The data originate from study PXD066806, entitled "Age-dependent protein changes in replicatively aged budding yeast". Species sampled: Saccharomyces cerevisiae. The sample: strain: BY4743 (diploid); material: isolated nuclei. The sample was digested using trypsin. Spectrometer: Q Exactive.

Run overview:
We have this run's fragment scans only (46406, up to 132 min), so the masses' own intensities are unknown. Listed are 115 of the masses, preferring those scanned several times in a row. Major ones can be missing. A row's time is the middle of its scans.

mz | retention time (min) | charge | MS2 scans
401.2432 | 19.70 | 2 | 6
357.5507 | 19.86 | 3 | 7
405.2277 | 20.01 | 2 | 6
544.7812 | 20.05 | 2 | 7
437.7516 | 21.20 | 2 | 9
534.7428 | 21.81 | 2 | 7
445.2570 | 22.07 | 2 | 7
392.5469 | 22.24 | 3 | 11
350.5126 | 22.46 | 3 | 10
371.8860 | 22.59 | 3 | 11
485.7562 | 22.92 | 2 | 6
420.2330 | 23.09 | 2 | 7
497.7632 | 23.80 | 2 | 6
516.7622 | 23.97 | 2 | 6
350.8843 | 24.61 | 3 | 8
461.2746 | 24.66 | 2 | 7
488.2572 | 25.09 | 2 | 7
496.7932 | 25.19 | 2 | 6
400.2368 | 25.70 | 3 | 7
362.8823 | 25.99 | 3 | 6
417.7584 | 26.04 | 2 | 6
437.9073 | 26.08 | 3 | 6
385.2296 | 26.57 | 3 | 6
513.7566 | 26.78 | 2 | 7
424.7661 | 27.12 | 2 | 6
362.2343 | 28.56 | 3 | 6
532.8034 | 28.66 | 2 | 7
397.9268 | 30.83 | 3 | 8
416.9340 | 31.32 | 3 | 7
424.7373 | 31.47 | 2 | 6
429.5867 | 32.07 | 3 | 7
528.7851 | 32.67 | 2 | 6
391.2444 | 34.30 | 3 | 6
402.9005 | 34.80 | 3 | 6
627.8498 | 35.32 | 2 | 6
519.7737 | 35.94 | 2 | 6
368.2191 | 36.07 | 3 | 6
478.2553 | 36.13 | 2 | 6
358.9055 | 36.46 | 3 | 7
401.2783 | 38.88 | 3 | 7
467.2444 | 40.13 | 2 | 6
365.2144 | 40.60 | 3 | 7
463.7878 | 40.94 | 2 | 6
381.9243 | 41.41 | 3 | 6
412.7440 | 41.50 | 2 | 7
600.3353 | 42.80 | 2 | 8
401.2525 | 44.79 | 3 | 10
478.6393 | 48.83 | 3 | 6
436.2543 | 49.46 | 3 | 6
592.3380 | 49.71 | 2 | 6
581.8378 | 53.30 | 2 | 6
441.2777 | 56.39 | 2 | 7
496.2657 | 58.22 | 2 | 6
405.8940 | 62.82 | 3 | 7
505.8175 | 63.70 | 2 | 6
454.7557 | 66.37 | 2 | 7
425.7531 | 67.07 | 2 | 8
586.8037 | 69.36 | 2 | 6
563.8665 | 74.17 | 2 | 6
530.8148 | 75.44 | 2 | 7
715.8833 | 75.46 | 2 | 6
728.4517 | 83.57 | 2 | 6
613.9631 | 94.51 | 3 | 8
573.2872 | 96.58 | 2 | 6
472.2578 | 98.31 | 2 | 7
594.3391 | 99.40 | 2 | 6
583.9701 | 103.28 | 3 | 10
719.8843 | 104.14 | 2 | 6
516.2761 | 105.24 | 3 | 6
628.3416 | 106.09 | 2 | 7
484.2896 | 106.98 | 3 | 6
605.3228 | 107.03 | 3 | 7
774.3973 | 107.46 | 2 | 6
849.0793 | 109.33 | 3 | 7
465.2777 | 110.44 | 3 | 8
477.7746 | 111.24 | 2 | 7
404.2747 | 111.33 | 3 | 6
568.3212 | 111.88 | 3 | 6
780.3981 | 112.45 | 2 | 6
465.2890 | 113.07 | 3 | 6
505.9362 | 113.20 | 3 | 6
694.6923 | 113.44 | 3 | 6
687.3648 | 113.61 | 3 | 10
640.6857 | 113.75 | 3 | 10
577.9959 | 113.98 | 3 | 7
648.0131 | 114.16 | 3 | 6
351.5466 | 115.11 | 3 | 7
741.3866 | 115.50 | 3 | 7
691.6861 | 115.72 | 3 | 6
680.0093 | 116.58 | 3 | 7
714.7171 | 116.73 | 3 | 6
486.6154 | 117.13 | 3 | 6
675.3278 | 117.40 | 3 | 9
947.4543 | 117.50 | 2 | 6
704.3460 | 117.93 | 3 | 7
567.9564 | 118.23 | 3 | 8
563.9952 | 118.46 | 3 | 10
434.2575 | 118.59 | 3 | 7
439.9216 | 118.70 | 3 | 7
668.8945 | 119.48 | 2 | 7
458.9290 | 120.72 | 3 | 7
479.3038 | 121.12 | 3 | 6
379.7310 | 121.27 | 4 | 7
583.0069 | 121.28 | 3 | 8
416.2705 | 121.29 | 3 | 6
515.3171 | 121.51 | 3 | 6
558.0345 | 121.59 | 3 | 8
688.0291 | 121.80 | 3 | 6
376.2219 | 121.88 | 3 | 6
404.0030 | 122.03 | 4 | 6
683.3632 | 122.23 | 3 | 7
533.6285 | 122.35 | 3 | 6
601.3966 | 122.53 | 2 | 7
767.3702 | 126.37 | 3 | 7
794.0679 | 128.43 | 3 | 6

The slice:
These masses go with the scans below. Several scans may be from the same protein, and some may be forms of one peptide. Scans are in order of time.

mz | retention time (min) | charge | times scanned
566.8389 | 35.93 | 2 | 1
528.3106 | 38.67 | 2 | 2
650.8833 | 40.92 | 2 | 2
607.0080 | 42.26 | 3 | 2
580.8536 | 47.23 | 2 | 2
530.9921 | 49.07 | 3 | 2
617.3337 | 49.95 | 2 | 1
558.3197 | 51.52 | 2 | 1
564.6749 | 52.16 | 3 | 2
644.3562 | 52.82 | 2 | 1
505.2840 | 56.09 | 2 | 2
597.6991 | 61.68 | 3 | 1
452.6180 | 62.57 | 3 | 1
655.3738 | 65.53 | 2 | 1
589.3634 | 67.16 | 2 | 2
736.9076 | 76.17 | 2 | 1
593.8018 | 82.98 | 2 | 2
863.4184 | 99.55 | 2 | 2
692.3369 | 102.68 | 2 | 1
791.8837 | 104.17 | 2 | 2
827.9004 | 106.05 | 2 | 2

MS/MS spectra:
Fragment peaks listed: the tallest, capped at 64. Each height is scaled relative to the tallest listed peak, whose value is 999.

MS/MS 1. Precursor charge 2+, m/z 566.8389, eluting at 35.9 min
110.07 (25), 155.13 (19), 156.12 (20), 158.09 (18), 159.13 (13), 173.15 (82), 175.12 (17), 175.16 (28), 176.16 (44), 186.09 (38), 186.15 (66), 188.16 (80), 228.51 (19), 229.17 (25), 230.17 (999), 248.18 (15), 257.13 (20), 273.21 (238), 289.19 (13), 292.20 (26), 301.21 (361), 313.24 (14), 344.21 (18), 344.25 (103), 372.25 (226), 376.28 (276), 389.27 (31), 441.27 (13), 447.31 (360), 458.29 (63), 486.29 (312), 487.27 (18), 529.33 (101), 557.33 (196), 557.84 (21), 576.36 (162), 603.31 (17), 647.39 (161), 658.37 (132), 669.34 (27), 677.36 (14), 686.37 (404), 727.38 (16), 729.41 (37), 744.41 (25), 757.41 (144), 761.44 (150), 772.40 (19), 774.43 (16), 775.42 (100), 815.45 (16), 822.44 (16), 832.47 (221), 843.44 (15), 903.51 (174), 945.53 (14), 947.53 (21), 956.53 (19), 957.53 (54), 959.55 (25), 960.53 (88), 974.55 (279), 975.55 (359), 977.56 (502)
First choice: [+229.1629]-AANAEAK[+229.1629]
Est. probability: 0.99
From: Large ribosomal subunit protein uL22A (RPL17A, P05740) (or a close relative)
Fragment matches: 230.17 = whole tag, 686.37 = b5, 301.21 = b1, 447.31 = y2, 486.29 = b3, 376.28 = y1, 273.21 = a1, 372.25 = b2, 832.47 = y6, 557.33 = b4, 576.36 = y3, 647.39 = y4, 761.44 = y5, 757.41 = b6, 658.37 = a5, 344.25 = a2, 529.33 = a4, 458.29 = a3, 186.09 = internal AN, 729.41 = a6, 669.34 = b5-NH3, 744.41 = y5-NH3, 557.84 = precursor-H2O++, 257.13 = internal ANA, 158.09 = internal AN-CO, 815.45 = y6-NH3

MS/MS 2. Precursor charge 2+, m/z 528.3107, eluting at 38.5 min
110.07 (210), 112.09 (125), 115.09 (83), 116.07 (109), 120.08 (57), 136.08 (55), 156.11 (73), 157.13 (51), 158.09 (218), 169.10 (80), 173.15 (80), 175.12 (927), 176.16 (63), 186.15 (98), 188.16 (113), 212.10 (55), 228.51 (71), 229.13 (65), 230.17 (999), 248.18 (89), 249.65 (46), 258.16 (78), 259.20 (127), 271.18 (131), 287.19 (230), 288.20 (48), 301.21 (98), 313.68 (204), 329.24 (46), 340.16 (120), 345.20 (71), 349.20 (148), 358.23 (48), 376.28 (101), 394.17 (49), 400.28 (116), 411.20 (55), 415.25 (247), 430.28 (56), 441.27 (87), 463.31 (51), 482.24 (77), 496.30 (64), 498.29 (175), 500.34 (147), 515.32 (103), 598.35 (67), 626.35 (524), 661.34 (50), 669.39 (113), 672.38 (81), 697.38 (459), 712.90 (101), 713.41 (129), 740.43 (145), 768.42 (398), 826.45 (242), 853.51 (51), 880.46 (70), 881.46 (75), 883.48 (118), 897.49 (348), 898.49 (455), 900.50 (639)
First choice: [+229.1629]-GPGGQAALR
Est. probability: 0.99
From: Small ribosomal subunit protein uS11B (RPS14B, P39516) (or a close relative)
Fragment matches: 230.17 = whole tag, 175.12 = y1, 626.35 = b5, 697.38 = b6, 768.42 = b7, 287.19 = b1, 158.09 = y1-NH3, 498.29 = b4, 740.43 = a7, 271.18 = y2-NH3, 259.20 = a1, 112.09 = immonium R-NH3, 340.16 = internal PGGQ, 669.39 = a6, 441.27 = b3, 672.38 = y7, 482.24 = internal PGGQAA, 598.35 = a5, 430.28 = y4, 411.20 = internal PGGQA, 212.10 = internal PGG, 288.20 = y2

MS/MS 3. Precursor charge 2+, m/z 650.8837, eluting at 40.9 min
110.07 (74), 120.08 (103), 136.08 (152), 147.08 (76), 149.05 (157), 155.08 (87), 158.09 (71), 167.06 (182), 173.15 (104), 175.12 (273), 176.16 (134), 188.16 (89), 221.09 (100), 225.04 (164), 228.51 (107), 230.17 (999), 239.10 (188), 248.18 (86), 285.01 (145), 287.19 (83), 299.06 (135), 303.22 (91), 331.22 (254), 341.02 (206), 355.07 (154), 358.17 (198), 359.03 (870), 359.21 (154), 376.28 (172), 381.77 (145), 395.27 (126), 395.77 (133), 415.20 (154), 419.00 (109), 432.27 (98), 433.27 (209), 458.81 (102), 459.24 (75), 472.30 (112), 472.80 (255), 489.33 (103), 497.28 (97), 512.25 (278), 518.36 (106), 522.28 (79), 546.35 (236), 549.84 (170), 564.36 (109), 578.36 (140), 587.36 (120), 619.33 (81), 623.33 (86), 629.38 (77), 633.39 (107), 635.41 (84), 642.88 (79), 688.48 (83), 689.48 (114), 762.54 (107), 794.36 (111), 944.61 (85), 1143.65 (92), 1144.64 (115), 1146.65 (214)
First choice: [+229.1629]-TK[+229.1629]TPGPGGQ
Est. probability: 0.85
From: Small ribosomal subunit protein uS11B (RPS14B, P39516) (or a close relative)
Fragment matches: 230.17 = whole tag, 512.25 = y6, 331.22 = b1, 358.17 = y4, 415.20 = y5, 472.30 = b5++, 303.22 = a1, 688.48 = b2, 147.08 = y1

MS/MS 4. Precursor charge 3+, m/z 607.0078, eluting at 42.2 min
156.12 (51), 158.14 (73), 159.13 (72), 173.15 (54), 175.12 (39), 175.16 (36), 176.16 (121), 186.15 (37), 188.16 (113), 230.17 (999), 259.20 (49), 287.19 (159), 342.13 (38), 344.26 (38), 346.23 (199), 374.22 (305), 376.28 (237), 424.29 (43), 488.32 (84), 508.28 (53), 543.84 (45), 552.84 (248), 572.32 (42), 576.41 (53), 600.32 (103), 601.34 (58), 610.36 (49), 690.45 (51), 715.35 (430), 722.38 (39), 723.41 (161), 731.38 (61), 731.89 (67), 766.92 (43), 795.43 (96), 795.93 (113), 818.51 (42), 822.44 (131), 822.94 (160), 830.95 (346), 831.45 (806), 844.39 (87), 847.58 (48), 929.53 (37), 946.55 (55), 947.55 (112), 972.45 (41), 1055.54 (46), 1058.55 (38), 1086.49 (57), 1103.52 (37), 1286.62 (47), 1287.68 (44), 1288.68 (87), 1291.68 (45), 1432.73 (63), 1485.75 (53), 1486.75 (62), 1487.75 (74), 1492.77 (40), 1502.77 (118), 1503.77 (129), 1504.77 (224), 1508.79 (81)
First choice: [+229.1629]-GSPEDEQNK[+229.1629]K[+229.1629]
Est. probability: 0.99
From: Mannose-6-phosphate isomerase (PMI40, P29952)
Fragment matches: 230.17 = whole tag, 715.35 = b5, 374.22 = b2, 552.84 = y5++, 376.28 = y1, 346.23 = a2, 723.41 = y8++, 287.19 = b1, 600.32 = b4, 844.39 = b6, 488.32 = y4++, 601.34 = precursor-NH3+++, 1086.49 = b8, 259.20 = a1, 610.36 = y6++, 847.58 = y3, 543.84 = y5-H2O++, 766.92 = y9++, 424.29 = y3++, 572.32 = a4, 972.45 = b7, 722.38 = b9++, 342.13 = internal PED

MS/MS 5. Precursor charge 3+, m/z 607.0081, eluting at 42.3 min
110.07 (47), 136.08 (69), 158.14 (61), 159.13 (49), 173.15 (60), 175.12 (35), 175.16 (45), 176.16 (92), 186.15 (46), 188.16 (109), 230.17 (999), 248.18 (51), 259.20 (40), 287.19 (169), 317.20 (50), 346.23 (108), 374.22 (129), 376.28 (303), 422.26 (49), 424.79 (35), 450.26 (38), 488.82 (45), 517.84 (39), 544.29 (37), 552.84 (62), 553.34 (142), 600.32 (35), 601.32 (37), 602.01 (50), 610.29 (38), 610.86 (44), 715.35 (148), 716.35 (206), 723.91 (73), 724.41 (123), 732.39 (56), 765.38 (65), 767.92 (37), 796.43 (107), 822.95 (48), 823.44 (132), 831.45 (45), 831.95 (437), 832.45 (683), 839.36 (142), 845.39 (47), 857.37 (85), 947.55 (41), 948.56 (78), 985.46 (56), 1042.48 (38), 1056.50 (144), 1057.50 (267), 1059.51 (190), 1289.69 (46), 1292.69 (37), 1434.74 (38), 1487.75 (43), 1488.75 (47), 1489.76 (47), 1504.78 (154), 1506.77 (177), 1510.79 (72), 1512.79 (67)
Same precursor as scan 4 and at about the same time. Recurring here: that scan's b1, b2, b4, b5, y1 and y5++.
First choice: [+229.1629]-GSPEDEQNK[+229.1629]K[+229.1629]
Est. probability: 0.90
From: Mannose-6-phosphate isomerase (PMI40, P29952)
Fragment matches: 230.17 = whole tag, 376.28 = y1, 287.19 = b1, 715.35 = b5, 374.22 = b2, 346.23 = a2, 552.84 = y5++, 259.20 = a1, 450.26 = y7+++, 600.32 = b4

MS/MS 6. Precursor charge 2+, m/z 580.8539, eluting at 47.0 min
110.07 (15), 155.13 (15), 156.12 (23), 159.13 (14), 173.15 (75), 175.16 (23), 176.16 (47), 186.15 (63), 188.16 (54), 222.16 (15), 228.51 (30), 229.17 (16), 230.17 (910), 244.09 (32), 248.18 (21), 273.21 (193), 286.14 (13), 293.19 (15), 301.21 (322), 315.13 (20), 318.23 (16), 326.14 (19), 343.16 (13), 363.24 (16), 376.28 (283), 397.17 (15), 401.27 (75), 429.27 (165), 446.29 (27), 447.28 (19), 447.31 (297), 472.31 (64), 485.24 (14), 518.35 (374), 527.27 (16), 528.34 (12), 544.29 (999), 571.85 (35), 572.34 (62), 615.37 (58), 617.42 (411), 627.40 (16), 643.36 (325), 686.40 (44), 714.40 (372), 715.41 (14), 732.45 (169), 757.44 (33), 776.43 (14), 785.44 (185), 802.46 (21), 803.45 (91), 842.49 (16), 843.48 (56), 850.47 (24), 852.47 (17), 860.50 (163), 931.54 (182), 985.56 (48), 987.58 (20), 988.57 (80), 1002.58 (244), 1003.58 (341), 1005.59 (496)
First choice: [+229.1629]-AQDVAAK[+229.1629]
Est. probability: 0.99
From: Small ribosomal subunit protein uS11B (RPS14B, P39516) (or a close relative)
Fragment matches: 544.29 = b3, 230.17 = whole tag, 617.42 = y4, 518.35 = y3, 714.40 = b5, 643.36 = b4, 301.21 = b1, 447.31 = y2, 376.28 = y1, 273.21 = a1, 785.44 = b6, 732.45 = y5, 429.27 = b2, 860.50 = y6, 401.27 = a2, 572.34 = precursor-NH3++, 615.37 = a4, 843.48 = y6-NH3, 686.40 = a5, 571.85 = precursor-H2O++, 757.44 = a6, 244.09 = internal QD, 527.27 = b3-NH3, 842.49 = y6-H2O, 715.41 = y5-NH3, 286.14 = internal DVA, 343.16 = internal QDV

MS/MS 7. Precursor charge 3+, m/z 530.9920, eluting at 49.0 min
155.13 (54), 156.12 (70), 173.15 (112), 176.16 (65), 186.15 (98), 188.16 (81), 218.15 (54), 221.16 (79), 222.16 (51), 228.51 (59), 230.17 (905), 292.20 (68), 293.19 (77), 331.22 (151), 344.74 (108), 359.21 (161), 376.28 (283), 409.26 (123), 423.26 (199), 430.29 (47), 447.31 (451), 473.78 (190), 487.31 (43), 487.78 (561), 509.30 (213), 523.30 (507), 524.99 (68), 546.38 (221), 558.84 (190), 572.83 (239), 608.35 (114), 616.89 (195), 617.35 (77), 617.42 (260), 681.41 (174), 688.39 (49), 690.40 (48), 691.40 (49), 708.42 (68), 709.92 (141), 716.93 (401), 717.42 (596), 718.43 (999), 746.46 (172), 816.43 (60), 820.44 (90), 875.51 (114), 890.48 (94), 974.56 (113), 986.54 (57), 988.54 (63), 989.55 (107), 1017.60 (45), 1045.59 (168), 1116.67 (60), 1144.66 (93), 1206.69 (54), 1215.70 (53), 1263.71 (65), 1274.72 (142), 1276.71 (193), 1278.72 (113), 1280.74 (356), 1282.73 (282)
First choice: [+229.1629]-EK[+229.1629]EEAVAK[+229.1629]
Est. probability: 0.99
From: Large ribosomal subunit protein uL22A (RPL17A, P05740) (or a close relative)
Fragment matches: 230.17 = whole tag, 487.78 = b4++, 523.30 = b5++, 447.31 = y2, 376.28 = y1, 617.42 = y4, 572.83 = b6++, 546.38 = y3, 423.26 = b3++, 616.89 = y7++, 746.46 = y5, 1045.59 = b5, 359.21 = b1, 331.22 = a1, 608.35 = b7++, 875.51 = y6, 974.56 = b4, 1144.66 = b6, 524.99 = precursor-H2O+++, 1116.67 = a6, 1215.70 = b7, 430.29 = y2-NH3, 1017.60 = a5

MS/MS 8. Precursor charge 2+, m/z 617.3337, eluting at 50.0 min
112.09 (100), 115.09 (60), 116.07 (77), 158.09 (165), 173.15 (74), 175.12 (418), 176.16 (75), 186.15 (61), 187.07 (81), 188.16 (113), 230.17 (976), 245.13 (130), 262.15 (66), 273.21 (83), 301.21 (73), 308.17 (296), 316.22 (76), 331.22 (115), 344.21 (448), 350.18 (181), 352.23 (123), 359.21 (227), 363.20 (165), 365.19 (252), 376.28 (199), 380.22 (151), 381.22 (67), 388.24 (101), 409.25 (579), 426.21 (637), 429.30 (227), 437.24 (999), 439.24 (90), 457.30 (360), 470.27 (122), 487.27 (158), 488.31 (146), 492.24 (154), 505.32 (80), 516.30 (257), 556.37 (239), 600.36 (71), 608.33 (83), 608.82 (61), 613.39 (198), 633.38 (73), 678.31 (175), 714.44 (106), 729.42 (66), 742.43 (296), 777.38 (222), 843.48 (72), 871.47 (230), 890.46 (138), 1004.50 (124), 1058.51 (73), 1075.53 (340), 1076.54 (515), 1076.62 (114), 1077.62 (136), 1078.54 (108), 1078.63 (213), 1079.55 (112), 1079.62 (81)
First choice: [+229.1629]-NIVGEETSR
Est. probability: 0.99
From: Mannose-6-phosphate isomerase (PMI40, P29952)
Fragment matches: 230.17 = whole tag, 344.21 = b1, 175.12 = y1, 457.30 = b2, 742.43 = b5, 556.37 = b3, 871.47 = b6, 429.30 = a2, 777.38 = y7, 613.39 = b4, 678.31 = y6, 158.09 = y1-NH3, 363.20 = y3, 492.24 = y4, 890.46 = y8, 245.13 = y2-NH3, 714.44 = a5, 112.09 = immonium R-NH3, 608.33 = precursor-H2O++, 316.22 = a1, 843.48 = a6, 262.15 = y2, 608.82 = precursor-NH3++

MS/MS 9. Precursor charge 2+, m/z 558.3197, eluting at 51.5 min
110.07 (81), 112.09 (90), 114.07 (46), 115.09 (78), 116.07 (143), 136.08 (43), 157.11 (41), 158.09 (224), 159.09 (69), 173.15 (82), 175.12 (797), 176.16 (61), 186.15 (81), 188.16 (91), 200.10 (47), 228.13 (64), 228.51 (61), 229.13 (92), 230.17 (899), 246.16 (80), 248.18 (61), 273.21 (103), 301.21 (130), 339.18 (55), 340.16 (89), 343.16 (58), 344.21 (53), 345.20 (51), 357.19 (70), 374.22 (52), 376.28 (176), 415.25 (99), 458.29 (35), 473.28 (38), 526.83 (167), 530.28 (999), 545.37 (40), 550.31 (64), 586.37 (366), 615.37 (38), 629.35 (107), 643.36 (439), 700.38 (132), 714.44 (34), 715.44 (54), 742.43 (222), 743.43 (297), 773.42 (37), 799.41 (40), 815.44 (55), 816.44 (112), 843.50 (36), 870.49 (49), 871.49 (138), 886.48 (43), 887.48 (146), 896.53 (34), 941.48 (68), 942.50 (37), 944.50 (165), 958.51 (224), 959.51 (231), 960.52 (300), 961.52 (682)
First choice: [+229.1629]-ANDLVQAR
Est. probability: 0.99
From: Small ribosomal subunit protein uS11B (RPS14B, P39516)
Fragment matches: 530.28 = b3, 230.17 = whole tag, 175.12 = y1, 643.36 = b4, 586.37 = y5, 158.09 = y1-NH3, 742.43 = b5, 301.21 = b1, 273.21 = a1, 415.25 = b2, 229.13 = y2-NH3, 112.09 = immonium R-NH3, 246.16 = y2, 357.19 = y3-NH3, 343.16 = internal NDL, 815.44 = y7, 374.22 = y3, 870.49 = b6, 157.11 = y1-H2O, 473.28 = y4, 615.37 = a4, 714.44 = a5

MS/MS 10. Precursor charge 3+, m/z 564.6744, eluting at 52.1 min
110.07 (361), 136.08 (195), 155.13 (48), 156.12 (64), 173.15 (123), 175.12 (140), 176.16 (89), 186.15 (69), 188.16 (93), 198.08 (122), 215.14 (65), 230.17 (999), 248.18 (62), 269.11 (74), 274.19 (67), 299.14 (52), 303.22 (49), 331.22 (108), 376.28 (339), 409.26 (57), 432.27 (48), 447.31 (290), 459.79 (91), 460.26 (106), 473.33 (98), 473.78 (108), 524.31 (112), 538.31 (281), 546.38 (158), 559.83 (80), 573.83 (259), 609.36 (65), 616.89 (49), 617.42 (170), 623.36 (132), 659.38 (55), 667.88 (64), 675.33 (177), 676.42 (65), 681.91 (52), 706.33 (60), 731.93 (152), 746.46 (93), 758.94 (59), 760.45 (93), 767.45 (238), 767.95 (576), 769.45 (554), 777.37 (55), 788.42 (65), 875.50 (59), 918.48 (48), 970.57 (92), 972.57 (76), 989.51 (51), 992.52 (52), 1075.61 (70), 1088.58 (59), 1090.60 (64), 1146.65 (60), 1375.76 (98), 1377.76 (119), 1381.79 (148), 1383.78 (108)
Against scan 7, the neutral mass is about 101.05 Da heavier. The peaks in common include scan 7's y1, y2, y3, y4, y5, y6 and y7++. Shifted by that mass, divided by the ion's charge: scan 7's b1 to 460.26 (b2 here), b3++ to 473.78 (b4++ here), b4 to 1075.61 (b5 here), b4++ to 538.31 (b5++ here), b5 to 1146.65 (b6 here).
First choice: [+229.1629]-TEK[+229.1629]EEAVAK[+229.1629]
Est. probability: 0.99
From: Large ribosomal subunit protein uL22A (RPL17A, P05740) (or a close relative)
Fragment matches: 230.17 = whole tag, 376.28 = y1, 447.31 = y2, 538.31 = b5++, 573.83 = b6++, 617.42 = y4, 546.38 = y3, 623.36 = b7++, 473.78 = b4++, 331.22 = b1, 460.26 = b2, 746.46 = y5, 1075.61 = b5, 1146.65 = b6, 875.50 = y6, 409.26 = b3++, 616.89 = y7++, 303.22 = a1, 432.27 = a2

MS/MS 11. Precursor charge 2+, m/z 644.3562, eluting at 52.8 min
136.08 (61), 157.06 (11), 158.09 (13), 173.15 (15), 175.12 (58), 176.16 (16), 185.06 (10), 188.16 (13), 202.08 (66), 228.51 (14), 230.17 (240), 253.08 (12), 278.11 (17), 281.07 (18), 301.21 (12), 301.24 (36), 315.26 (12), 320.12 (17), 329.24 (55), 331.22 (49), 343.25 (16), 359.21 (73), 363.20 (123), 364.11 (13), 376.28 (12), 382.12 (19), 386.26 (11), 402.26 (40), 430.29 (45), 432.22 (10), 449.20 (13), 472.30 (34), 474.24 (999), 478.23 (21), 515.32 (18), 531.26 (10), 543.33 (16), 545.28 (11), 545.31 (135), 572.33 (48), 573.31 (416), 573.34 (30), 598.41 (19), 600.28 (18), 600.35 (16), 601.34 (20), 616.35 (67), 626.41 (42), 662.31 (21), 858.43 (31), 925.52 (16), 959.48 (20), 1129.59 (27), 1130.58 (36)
First choice: [+229.1629]-VTPVPSDSTR
Est. probability: 0.99
From: Small ribosomal subunit protein uS11B (RPS14B, P39516) (or a close relative)
Fragment matches: 230.17 = whole tag, 363.20 = y3, 175.12 = y1, 329.24 = b1, 430.29 = b2, 626.41 = b4, 301.24 = a1, 858.43 = y8, 662.31 = y6, 478.23 = y4, 959.48 = y9, 598.41 = a4, 925.52 = b7, 158.09 = y1-NH3

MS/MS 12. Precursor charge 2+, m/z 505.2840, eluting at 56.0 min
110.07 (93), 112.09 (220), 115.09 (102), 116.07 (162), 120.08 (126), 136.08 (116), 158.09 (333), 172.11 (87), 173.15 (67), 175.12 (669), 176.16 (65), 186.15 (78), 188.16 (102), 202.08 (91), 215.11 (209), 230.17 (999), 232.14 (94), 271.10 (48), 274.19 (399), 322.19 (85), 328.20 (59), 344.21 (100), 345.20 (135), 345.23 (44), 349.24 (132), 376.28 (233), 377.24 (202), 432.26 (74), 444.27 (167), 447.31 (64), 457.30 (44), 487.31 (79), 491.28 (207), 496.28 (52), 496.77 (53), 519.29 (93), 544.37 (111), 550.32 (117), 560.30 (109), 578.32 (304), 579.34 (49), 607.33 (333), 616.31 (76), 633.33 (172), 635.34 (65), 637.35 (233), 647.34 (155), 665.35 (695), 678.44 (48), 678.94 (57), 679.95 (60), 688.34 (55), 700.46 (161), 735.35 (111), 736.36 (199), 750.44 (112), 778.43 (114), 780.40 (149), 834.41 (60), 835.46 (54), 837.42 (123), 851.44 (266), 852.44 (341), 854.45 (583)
First choice: [+229.1629]-FNSSIGR
Est. probability: 0.99
From: Large ribosomal subunit protein uL22A (RPL17A, P05740) (or a close relative)
Fragment matches: 230.17 = whole tag, 665.35 = b4, 175.12 = y1, 158.09 = y1-NH3, 578.32 = b3, 637.35 = a4, 112.09 = immonium R-NH3, 215.11 = y2-NH3, 491.28 = b2, 377.24 = b1, 633.33 = y6, 647.34 = b4-H2O, 349.24 = a1, 120.08 = immonium F, 550.32 = a3, 778.43 = b5, 750.44 = a5, 560.30 = b3-H2O, 232.14 = y2, 519.29 = y5, 616.31 = y6-NH3, 432.26 = y4, 328.20 = y3-NH3, 496.77 = precursor-NH3++, 496.28 = precursor-H2O++, 345.23 = y3

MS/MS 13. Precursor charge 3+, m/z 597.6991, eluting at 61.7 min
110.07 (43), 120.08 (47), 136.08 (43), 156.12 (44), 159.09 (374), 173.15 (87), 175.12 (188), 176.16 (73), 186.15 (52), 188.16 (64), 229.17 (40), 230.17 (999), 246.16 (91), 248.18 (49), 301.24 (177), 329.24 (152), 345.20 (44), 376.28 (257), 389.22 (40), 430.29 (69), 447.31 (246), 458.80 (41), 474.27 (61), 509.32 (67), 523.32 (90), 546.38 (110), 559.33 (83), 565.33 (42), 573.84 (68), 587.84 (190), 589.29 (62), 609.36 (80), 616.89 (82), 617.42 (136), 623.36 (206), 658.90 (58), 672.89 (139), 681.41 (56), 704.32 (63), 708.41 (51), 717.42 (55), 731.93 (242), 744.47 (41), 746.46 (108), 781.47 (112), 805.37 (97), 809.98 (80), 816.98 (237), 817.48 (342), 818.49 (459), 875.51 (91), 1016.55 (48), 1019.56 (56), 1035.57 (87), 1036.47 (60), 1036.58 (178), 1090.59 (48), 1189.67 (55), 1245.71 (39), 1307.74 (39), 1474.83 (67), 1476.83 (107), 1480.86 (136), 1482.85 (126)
Relative to scan 10, the neutral mass is about 99.07 Da heavier. Shared peaks include scan 10's y1, y2, y3, y4, y5, y6 and y7++. Moved by the same mass, divided by the ion's charge: that scan's b1 to 430.29 (b2 here), b2 to 559.33 (b3 here), b3++ to 458.80 (b4++ here), b4++ to 523.32 (b5++ here), b5++ to 587.84 (b6++ here).
First choice: [+229.1629]-VTEK[+229.1629]EEAVAK[+229.1629]
Est. probability: 0.99
From: Large ribosomal subunit protein uL22A (RPL17A, P05740) (or a close relative)
Fragment matches: 230.17 = whole tag, 376.28 = y1, 447.31 = y2, 731.93 = y9++, 623.36 = b7++, 587.84 = b6++, 301.24 = a1, 329.24 = b1, 672.89 = b8++, 617.42 = y4, 546.38 = y3, 746.46 = y5, 875.51 = y6, 523.32 = b5++, 559.33 = b3, 616.89 = y7++, 430.29 = b2, 681.41 = y8++, 708.41 = b9++, 458.80 = b4++, 1245.71 = b7

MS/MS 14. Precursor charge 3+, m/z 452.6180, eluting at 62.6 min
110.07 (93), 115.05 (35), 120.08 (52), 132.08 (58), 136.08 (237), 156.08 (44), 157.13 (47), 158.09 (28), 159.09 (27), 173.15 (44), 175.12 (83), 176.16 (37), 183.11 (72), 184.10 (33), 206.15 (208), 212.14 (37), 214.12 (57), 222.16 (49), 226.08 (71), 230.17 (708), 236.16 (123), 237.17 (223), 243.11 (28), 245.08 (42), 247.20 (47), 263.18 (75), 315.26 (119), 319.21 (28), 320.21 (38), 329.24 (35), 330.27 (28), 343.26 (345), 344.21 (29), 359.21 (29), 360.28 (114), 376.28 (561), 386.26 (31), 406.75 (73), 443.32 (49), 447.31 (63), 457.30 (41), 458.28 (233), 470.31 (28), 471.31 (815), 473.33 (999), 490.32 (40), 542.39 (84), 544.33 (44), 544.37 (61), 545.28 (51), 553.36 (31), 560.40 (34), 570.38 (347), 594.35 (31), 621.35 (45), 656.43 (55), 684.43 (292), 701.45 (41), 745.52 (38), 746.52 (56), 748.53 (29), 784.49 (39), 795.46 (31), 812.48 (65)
First choice: [+229.1629]-IQVNQAPK[+229.1629]
Est. probability: 0.99
From: Large ribosomal subunit protein uL22A (RPL17A, P05740) (or a close relative)
Fragment matches: 473.33 = y2, 471.31 = b2, 230.17 = whole tag, 376.28 = y1, 570.38 = b3, 343.26 = b1, 684.43 = b4, 237.17 = y2++, 315.26 = a1, 542.39 = a3, 812.48 = b5, 544.37 = y3, 214.12 = internal VN, 656.43 = a4, 443.32 = a2, 784.49 = a5, 553.36 = b3-NH3, 795.46 = b5-NH3, 243.11 = internal NQ

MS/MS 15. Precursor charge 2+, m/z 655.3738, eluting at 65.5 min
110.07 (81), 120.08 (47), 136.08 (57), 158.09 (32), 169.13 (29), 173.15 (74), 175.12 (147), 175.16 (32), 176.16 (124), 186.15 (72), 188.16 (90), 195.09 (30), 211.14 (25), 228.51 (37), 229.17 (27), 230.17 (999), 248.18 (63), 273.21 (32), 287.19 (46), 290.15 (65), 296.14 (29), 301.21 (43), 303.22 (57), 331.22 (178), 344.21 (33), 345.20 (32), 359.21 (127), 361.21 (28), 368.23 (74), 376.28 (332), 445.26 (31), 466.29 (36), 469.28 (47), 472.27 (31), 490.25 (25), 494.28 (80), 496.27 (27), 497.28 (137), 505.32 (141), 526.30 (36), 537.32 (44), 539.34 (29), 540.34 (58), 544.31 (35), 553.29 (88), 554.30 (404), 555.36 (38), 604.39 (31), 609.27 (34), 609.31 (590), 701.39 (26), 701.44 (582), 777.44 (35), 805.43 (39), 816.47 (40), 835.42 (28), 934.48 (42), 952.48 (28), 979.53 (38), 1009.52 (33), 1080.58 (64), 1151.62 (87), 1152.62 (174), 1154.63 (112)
First choice: [+229.1629]-TYDPVEK[+229.1629]
Est. probability: 0.99
From: Mannose-6-phosphate isomerase (PMI40, P29952)
Fragment matches: 230.17 = whole tag, 609.31 = b3, 701.44 = y4, 376.28 = y1, 331.22 = b1, 505.32 = y2, 494.28 = b2, 303.22 = a1, 136.08 = immonium Y, 934.48 = b6, 816.47 = y5, 805.43 = b5, 979.53 = y6, 466.29 = a2, 777.44 = a5, 604.39 = y3

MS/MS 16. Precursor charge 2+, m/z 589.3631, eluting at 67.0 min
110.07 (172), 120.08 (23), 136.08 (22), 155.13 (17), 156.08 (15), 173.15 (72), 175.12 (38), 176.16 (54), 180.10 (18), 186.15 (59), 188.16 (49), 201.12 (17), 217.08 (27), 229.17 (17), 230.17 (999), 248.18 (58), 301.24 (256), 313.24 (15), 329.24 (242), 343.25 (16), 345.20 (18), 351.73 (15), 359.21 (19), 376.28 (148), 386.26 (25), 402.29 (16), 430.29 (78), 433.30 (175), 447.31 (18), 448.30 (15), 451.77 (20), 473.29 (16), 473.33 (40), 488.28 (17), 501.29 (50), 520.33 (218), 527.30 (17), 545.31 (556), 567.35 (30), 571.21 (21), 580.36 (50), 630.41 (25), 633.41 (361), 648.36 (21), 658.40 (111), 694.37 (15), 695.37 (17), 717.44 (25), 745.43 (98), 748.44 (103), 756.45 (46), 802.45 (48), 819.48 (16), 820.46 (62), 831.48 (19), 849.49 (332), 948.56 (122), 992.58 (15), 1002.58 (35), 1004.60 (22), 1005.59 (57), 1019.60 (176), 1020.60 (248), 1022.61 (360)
First choice: [+229.1629]-VTDLSGK[+229.1629]
Est. probability: 0.99
From: Small ribosomal subunit protein uS11B (RPS14B, P39516) (or a close relative)
Fragment matches: 230.17 = whole tag, 545.31 = b3, 633.41 = y4, 849.49 = y6, 301.24 = a1, 329.24 = b1, 520.33 = y3, 433.30 = y2, 376.28 = y1, 658.40 = b4, 748.44 = y5, 745.43 = b5, 430.29 = b2, 580.36 = precursor-H2O++, 802.45 = b6, 217.08 = internal TD, 717.44 = a5, 630.41 = a4, 831.48 = y6-H2O, 527.30 = b3-H2O, 201.12 = internal LS, 402.29 = a2

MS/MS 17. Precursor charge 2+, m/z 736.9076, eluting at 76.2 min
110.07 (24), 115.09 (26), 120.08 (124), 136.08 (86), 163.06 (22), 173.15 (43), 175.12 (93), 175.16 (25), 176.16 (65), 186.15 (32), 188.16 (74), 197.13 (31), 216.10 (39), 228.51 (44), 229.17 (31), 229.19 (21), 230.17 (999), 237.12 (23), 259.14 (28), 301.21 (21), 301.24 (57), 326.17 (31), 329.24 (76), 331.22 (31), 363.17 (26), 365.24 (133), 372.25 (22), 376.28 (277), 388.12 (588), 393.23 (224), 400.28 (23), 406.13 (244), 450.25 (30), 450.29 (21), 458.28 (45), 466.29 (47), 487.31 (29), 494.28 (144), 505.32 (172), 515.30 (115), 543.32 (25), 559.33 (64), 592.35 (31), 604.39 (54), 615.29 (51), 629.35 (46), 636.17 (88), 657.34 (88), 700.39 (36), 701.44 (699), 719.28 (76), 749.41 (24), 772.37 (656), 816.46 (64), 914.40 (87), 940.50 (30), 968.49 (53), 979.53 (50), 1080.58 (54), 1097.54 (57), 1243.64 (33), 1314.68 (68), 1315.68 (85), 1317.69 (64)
Compared with scan 15, this peptide measures about 163.07 Da heavier. Recurring here: that scan's y1, y2, y3, y4, y5 and y6. Moved by the same mass: that scan's b1 to 494.28 (b2 here), b2 to 657.34 (b3 here), b3 to 772.37 (b4 here), b5 to 968.49 (b6 here), b6 to 1097.54 (b7 here).
First choice: [+229.1629]-YTYDPVEK[+229.1629]
Est. probability: 0.99
From: Mannose-6-phosphate isomerase (PMI40, P29952)
Fragment matches: 230.17 = whole tag, 701.44 = y4, 772.37 = b4, 376.28 = y1, 393.23 = b1, 505.32 = y2, 494.28 = b2, 365.24 = a1, 657.34 = b3, 136.08 = immonium Y, 816.46 = y5, 1097.54 = b7, 1080.58 = y7, 604.39 = y3, 968.49 = b6, 979.53 = y6, 466.29 = a2, 629.35 = a3, 197.13 = internal PV, 326.17 = internal PVE, 940.50 = a6, 487.31 = y2-H2O

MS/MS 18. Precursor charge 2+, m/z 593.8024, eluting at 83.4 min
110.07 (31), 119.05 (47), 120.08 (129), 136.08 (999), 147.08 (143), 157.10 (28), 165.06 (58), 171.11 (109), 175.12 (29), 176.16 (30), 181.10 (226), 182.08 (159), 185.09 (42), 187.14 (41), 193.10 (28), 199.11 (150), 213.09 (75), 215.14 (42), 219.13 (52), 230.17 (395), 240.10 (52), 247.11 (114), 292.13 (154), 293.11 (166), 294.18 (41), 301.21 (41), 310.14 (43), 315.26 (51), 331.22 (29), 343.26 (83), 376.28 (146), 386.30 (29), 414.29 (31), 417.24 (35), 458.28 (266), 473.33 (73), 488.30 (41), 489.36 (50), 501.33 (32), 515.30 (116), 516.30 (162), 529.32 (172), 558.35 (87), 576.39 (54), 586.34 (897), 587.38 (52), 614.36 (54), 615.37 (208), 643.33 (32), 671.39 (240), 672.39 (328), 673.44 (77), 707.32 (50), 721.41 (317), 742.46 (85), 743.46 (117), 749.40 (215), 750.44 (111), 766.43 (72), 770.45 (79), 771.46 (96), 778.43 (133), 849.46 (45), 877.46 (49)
First choice: [+229.1629]-LDAGYQQY
Est. probability: 0.99
From: Mannose-6-phosphate isomerase (PMI40, P29952)
Fragment matches: 136.08 = immonium Y, 586.34 = b4, 230.17 = whole tag, 721.41 = a5, 458.28 = b2, 749.40 = b5, 529.32 = b3, 293.11 = y2-NH3, 182.08 = y1, 292.13 = y2-H2O, 558.35 = a4, 343.26 = b1, 315.26 = a1, 310.14 = y2, 501.33 = a3

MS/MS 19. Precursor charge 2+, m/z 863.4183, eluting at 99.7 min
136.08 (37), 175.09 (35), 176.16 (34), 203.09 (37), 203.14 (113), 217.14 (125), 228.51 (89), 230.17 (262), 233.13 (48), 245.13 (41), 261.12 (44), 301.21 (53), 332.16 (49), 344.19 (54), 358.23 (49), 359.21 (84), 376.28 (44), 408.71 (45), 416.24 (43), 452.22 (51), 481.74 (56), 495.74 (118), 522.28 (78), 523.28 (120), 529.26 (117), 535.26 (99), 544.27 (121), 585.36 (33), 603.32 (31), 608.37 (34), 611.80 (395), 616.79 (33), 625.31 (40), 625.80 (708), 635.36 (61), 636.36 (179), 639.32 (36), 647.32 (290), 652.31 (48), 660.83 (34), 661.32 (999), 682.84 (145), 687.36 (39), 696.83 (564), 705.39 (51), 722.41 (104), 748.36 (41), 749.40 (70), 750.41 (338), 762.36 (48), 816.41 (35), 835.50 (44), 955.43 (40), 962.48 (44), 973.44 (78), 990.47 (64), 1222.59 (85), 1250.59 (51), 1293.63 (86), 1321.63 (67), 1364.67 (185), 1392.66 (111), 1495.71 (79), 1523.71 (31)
First choice: [+229.1629]-ADRDESSPYAAMLA
Est. probability: 0.99
From: Small ribosomal subunit protein uS11B (RPS14B, P39516) (or a close relative)
Fragment matches: 661.32 = b10++, 625.80 = b9++, 696.83 = b11++, 230.17 = whole tag, 1364.67 = a11, 217.14 = internal ML-CO, 544.27 = b8++, 495.74 = b7++, 203.14 = y2, 1392.66 = b11, 535.26 = b8-H2O++, 1293.63 = a10, 1222.59 = a9, 1495.71 = a12, 973.44 = b7-NH3, 1321.63 = b10, 990.47 = b7, 301.21 = b1, 1250.59 = b9, 332.16 = internal PYA, 762.36 = b12++, 233.13 = internal PY-CO, 652.31 = b10-H2O++, 261.12 = internal PY, 962.48 = a7, 416.24 = b2, 245.13 = internal ML, 687.36 = b4, 203.09 = internal AM, 136.08 = immonium Y, 639.32 = y6, 175.09 = internal AM-CO, 816.41 = b5, 616.79 = b9-H2O++, 1523.71 = b12

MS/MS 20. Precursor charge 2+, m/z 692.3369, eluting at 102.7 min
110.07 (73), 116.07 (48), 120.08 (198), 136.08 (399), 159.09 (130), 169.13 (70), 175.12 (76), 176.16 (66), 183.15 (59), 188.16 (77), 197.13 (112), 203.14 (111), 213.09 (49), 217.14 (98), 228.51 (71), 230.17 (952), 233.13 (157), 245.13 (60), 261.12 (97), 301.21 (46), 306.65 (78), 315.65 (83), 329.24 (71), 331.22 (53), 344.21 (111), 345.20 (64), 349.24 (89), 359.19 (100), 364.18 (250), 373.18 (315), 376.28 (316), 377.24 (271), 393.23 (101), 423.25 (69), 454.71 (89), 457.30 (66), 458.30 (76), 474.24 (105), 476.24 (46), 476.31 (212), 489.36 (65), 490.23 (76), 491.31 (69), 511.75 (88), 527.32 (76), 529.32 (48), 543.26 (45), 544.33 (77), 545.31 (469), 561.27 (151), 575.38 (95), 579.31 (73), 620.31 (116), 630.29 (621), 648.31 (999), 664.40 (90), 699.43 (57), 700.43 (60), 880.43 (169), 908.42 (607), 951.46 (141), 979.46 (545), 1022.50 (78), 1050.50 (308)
Compared with scan 19, the neutral mass is about 342.16 Da lighter. Recurring here: that scan's y2. Moved by the same mass: that scan's b4 to 345.20 (b1 here), b5 to 474.24 (b2 here), b7 to 648.31 (b4 here), b9 to 908.42 (b6 here), b10 to 979.46 (b7 here).
First choice: [+229.1629]-DESSPYAAMLA
Est. probability: 0.99
From: Small ribosomal subunit protein uS11B (RPS14B, P39516) (or a close relative)
Fragment matches: 648.31 = b4, 230.17 = whole tag, 630.29 = b4-H2O, 908.42 = b6, 979.46 = b7, 136.08 = immonium Y, 1050.50 = b8, 880.43 = a6, 561.27 = b3, 951.46 = a7, 620.31 = a4, 203.14 = y2, 474.24 = b2, 1022.50 = a8, 345.20 = b1, 543.26 = b3-H2O

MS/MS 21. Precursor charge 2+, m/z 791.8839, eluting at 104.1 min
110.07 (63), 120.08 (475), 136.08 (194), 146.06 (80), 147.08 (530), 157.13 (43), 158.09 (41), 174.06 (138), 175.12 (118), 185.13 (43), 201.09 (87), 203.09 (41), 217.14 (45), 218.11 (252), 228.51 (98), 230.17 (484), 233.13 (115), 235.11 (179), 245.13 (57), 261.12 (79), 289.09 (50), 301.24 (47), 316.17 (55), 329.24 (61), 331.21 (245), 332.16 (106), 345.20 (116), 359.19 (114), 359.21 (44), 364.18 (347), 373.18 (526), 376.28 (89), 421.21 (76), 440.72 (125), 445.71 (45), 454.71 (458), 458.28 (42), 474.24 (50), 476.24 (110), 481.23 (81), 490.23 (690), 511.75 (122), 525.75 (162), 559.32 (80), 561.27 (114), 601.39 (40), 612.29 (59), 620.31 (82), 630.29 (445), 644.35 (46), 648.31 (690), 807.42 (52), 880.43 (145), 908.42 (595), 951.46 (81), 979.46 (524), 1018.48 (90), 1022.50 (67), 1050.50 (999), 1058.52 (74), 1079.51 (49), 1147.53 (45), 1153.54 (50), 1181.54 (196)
Compared with scan 20, this peptide measures about 199.09 Da heavier. Recurring here: that scan's b1, b2, b3, b4, b6, b7 and b8.
First choice: [+229.1629]-DESSPYAAMLAAQ
Est. probability: 0.99
From: Small ribosomal subunit protein uS11B (RPS14B, P39516) (or a close relative)
Fragment matches: 1050.50 = b8, 648.31 = b4, 908.42 = b6, 147.08 = y1, 979.46 = b7, 230.17 = whole tag, 630.29 = b4-H2O, 218.11 = y2, 1181.54 = b9, 136.08 = immonium Y, 235.11 = internal YA, 880.43 = a6, 345.20 = b1, 233.13 = internal PY-CO, 561.27 = b3, 332.16 = internal PYA, 201.09 = y2-NH3, 620.31 = a4, 951.46 = a7, 261.12 = internal PY, 1022.50 = y10, 245.13 = internal ML, 316.17 = internal AML, 474.24 = b2, 1153.54 = a9, 217.14 = internal ML-CO, 157.13 = internal LA-CO, 185.13 = internal LA, 203.09 = internal AM

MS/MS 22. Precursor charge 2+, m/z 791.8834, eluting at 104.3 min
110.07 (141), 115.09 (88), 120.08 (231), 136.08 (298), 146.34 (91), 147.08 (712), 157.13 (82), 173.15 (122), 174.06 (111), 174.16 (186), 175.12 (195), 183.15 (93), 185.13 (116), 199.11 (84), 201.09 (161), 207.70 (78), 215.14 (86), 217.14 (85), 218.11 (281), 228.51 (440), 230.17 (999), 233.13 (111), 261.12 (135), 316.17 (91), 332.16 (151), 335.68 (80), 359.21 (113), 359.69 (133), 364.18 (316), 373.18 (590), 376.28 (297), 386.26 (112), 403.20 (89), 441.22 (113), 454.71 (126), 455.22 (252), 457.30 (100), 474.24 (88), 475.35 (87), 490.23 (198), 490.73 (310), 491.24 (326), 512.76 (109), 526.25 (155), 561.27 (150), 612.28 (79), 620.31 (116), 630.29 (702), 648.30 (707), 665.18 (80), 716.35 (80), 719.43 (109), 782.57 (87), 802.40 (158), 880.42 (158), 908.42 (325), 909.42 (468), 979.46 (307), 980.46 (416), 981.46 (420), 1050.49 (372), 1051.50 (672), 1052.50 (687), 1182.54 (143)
Same precursor as scan 21 and at about the same time. Shared peaks include that scan's b2, b3, b4, b6, b7, b8, y1 and y2.
First choice: [+229.1629]-DESSPYAAMLAAQ
Est. probability: 0.98
From: Small ribosomal subunit protein uS11B (RPS14B, P39516) (or a close relative)
Fragment matches: 230.17 = whole tag, 147.08 = y1, 648.30 = b4, 630.29 = b4-H2O, 1050.49 = b8, 908.42 = b6, 979.46 = b7, 136.08 = immonium Y, 218.11 = y2, 201.09 = y2-NH3, 880.42 = a6, 332.16 = internal PYA, 561.27 = b3, 620.31 = a4, 316.17 = internal AML, 403.20 = internal PYAA, 474.24 = b2

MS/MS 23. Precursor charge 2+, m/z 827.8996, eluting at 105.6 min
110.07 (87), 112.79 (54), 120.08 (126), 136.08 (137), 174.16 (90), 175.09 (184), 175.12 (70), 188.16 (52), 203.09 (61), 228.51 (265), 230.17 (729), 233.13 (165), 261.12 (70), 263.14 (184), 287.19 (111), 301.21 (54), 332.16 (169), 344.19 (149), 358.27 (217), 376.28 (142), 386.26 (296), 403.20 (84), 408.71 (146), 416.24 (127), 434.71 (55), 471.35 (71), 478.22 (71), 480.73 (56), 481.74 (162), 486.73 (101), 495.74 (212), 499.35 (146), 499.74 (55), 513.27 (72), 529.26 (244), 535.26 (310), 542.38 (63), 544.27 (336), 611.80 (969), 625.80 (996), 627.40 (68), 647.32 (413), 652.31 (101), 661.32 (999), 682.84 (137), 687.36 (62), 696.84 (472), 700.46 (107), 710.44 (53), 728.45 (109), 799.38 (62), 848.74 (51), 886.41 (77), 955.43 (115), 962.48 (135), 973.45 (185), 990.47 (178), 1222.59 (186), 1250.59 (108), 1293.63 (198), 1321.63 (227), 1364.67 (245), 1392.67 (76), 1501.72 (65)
Compared with scan 19, the neutral mass is about 71.04 Da lighter. Recurring here: scan 19's b7++, b8++, b9, b9++, b10, b10++, b11 and b11++.
First choice: [+229.1629]-ADRDESSPYAAML
Est. probability: 0.99
From: Small ribosomal subunit protein uS11B (RPS14B, P39516) (or a close relative)
Fragment matches: 661.32 = b10++, 625.80 = b9++, 230.17 = whole tag, 696.84 = b11++, 544.27 = b8++, 535.26 = b8-H2O++, 1364.67 = a11, 1321.63 = b10, 495.74 = b7++, 1293.63 = a10, 1222.59 = a9, 973.45 = b7-NH3, 263.14 = y2, 175.09 = internal AM-CO, 990.47 = b7, 332.16 = internal PYA, 233.13 = internal PY-CO, 136.08 = immonium Y, 962.48 = a7, 416.24 = b2, 1250.59 = b9, 652.31 = b10-H2O++, 486.73 = b7-H2O++, 403.20 = internal PYAA, 886.41 = b6-NH3, 1392.67 = b11, 261.12 = internal PY, 799.38 = b5-NH3, 687.36 = b4, 203.09 = internal AM, 301.21 = b1

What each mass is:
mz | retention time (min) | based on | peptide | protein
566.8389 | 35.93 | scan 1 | [+229.1629]-AANAEAK[+229.1629] | RPL17A (or a close relative)
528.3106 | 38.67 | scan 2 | [+229.1629]-GPGGQAALR | RPS14B (or a close relative)
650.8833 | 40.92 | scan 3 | [+229.1629]-TK[+229.1629]TPGPGGQ | RPS14B (or a close relative)
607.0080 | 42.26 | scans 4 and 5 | [+229.1629]-GSPEDEQNK[+229.1629]K[+229.1629] | PMI40
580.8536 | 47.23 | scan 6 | [+229.1629]-AQDVAAK[+229.1629] | RPS14B (or a close relative)
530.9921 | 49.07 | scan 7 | [+229.1629]-EK[+229.1629]EEAVAK[+229.1629] | RPL17A (or a close relative)
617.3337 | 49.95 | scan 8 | [+229.1629]-NIVGEETSR | PMI40
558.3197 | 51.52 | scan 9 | [+229.1629]-ANDLVQAR | RPS14B
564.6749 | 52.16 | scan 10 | [+229.1629]-TEK[+229.1629]EEAVAK[+229.1629] | RPL17A (or a close relative)
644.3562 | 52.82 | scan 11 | [+229.1629]-VTPVPSDSTR | RPS14B (or a close relative)
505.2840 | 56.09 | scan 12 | [+229.1629]-FNSSIGR | RPL17A (or a close relative)
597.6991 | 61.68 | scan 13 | [+229.1629]-VTEK[+229.1629]EEAVAK[+229.1629] | RPL17A (or a close relative)
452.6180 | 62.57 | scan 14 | [+229.1629]-IQVNQAPK[+229.1629] | RPL17A (or a close relative)
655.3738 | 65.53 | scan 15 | [+229.1629]-TYDPVEK[+229.1629] | PMI40
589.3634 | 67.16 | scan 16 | [+229.1629]-VTDLSGK[+229.1629] | RPS14B (or a close relative)
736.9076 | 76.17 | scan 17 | [+229.1629]-YTYDPVEK[+229.1629] | PMI40
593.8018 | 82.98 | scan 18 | [+229.1629]-LDAGYQQY | PMI40
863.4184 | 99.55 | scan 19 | [+229.1629]-ADRDESSPYAAMLA | RPS14B (or a close relative)
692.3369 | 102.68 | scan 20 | [+229.1629]-DESSPYAAMLA | RPS14B (or a close relative)
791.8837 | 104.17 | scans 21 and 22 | [+229.1629]-DESSPYAAMLAAQ | RPS14B (or a close relative)
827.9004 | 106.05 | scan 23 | [+229.1629]-ADRDESSPYAAML | RPS14B (or a close relative)

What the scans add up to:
- Scans 1, 7, 10, 12, 13 and 14: 6 peptides of Large ribosomal subunit protein uL22A (RPL17A, P05740). These scans cover residues 63-69, 99-105, 117-124 and 150-159 of its 184 residues. Each could also come from a close relative.
- Scans 2, 3, 6, 9, 11, 16, 19, 20, 21, 22 and 23: 10 peptides of Small ribosomal subunit protein uS11B (RPS14B, P39516). These scans cover residues 2-9, 31-37, 51-71, 92-104 and 119-128 of its 138 residues. 9 of the peptides could also come from a close relative.
- Scans 4, 5, 8, 15, 17 and 18: 5 peptides of Mannose-6-phosphate isomerase (PMI40, P29952). These scans cover residues 8-15, 168-176, 189-198 and 319-326 of its 429 residues.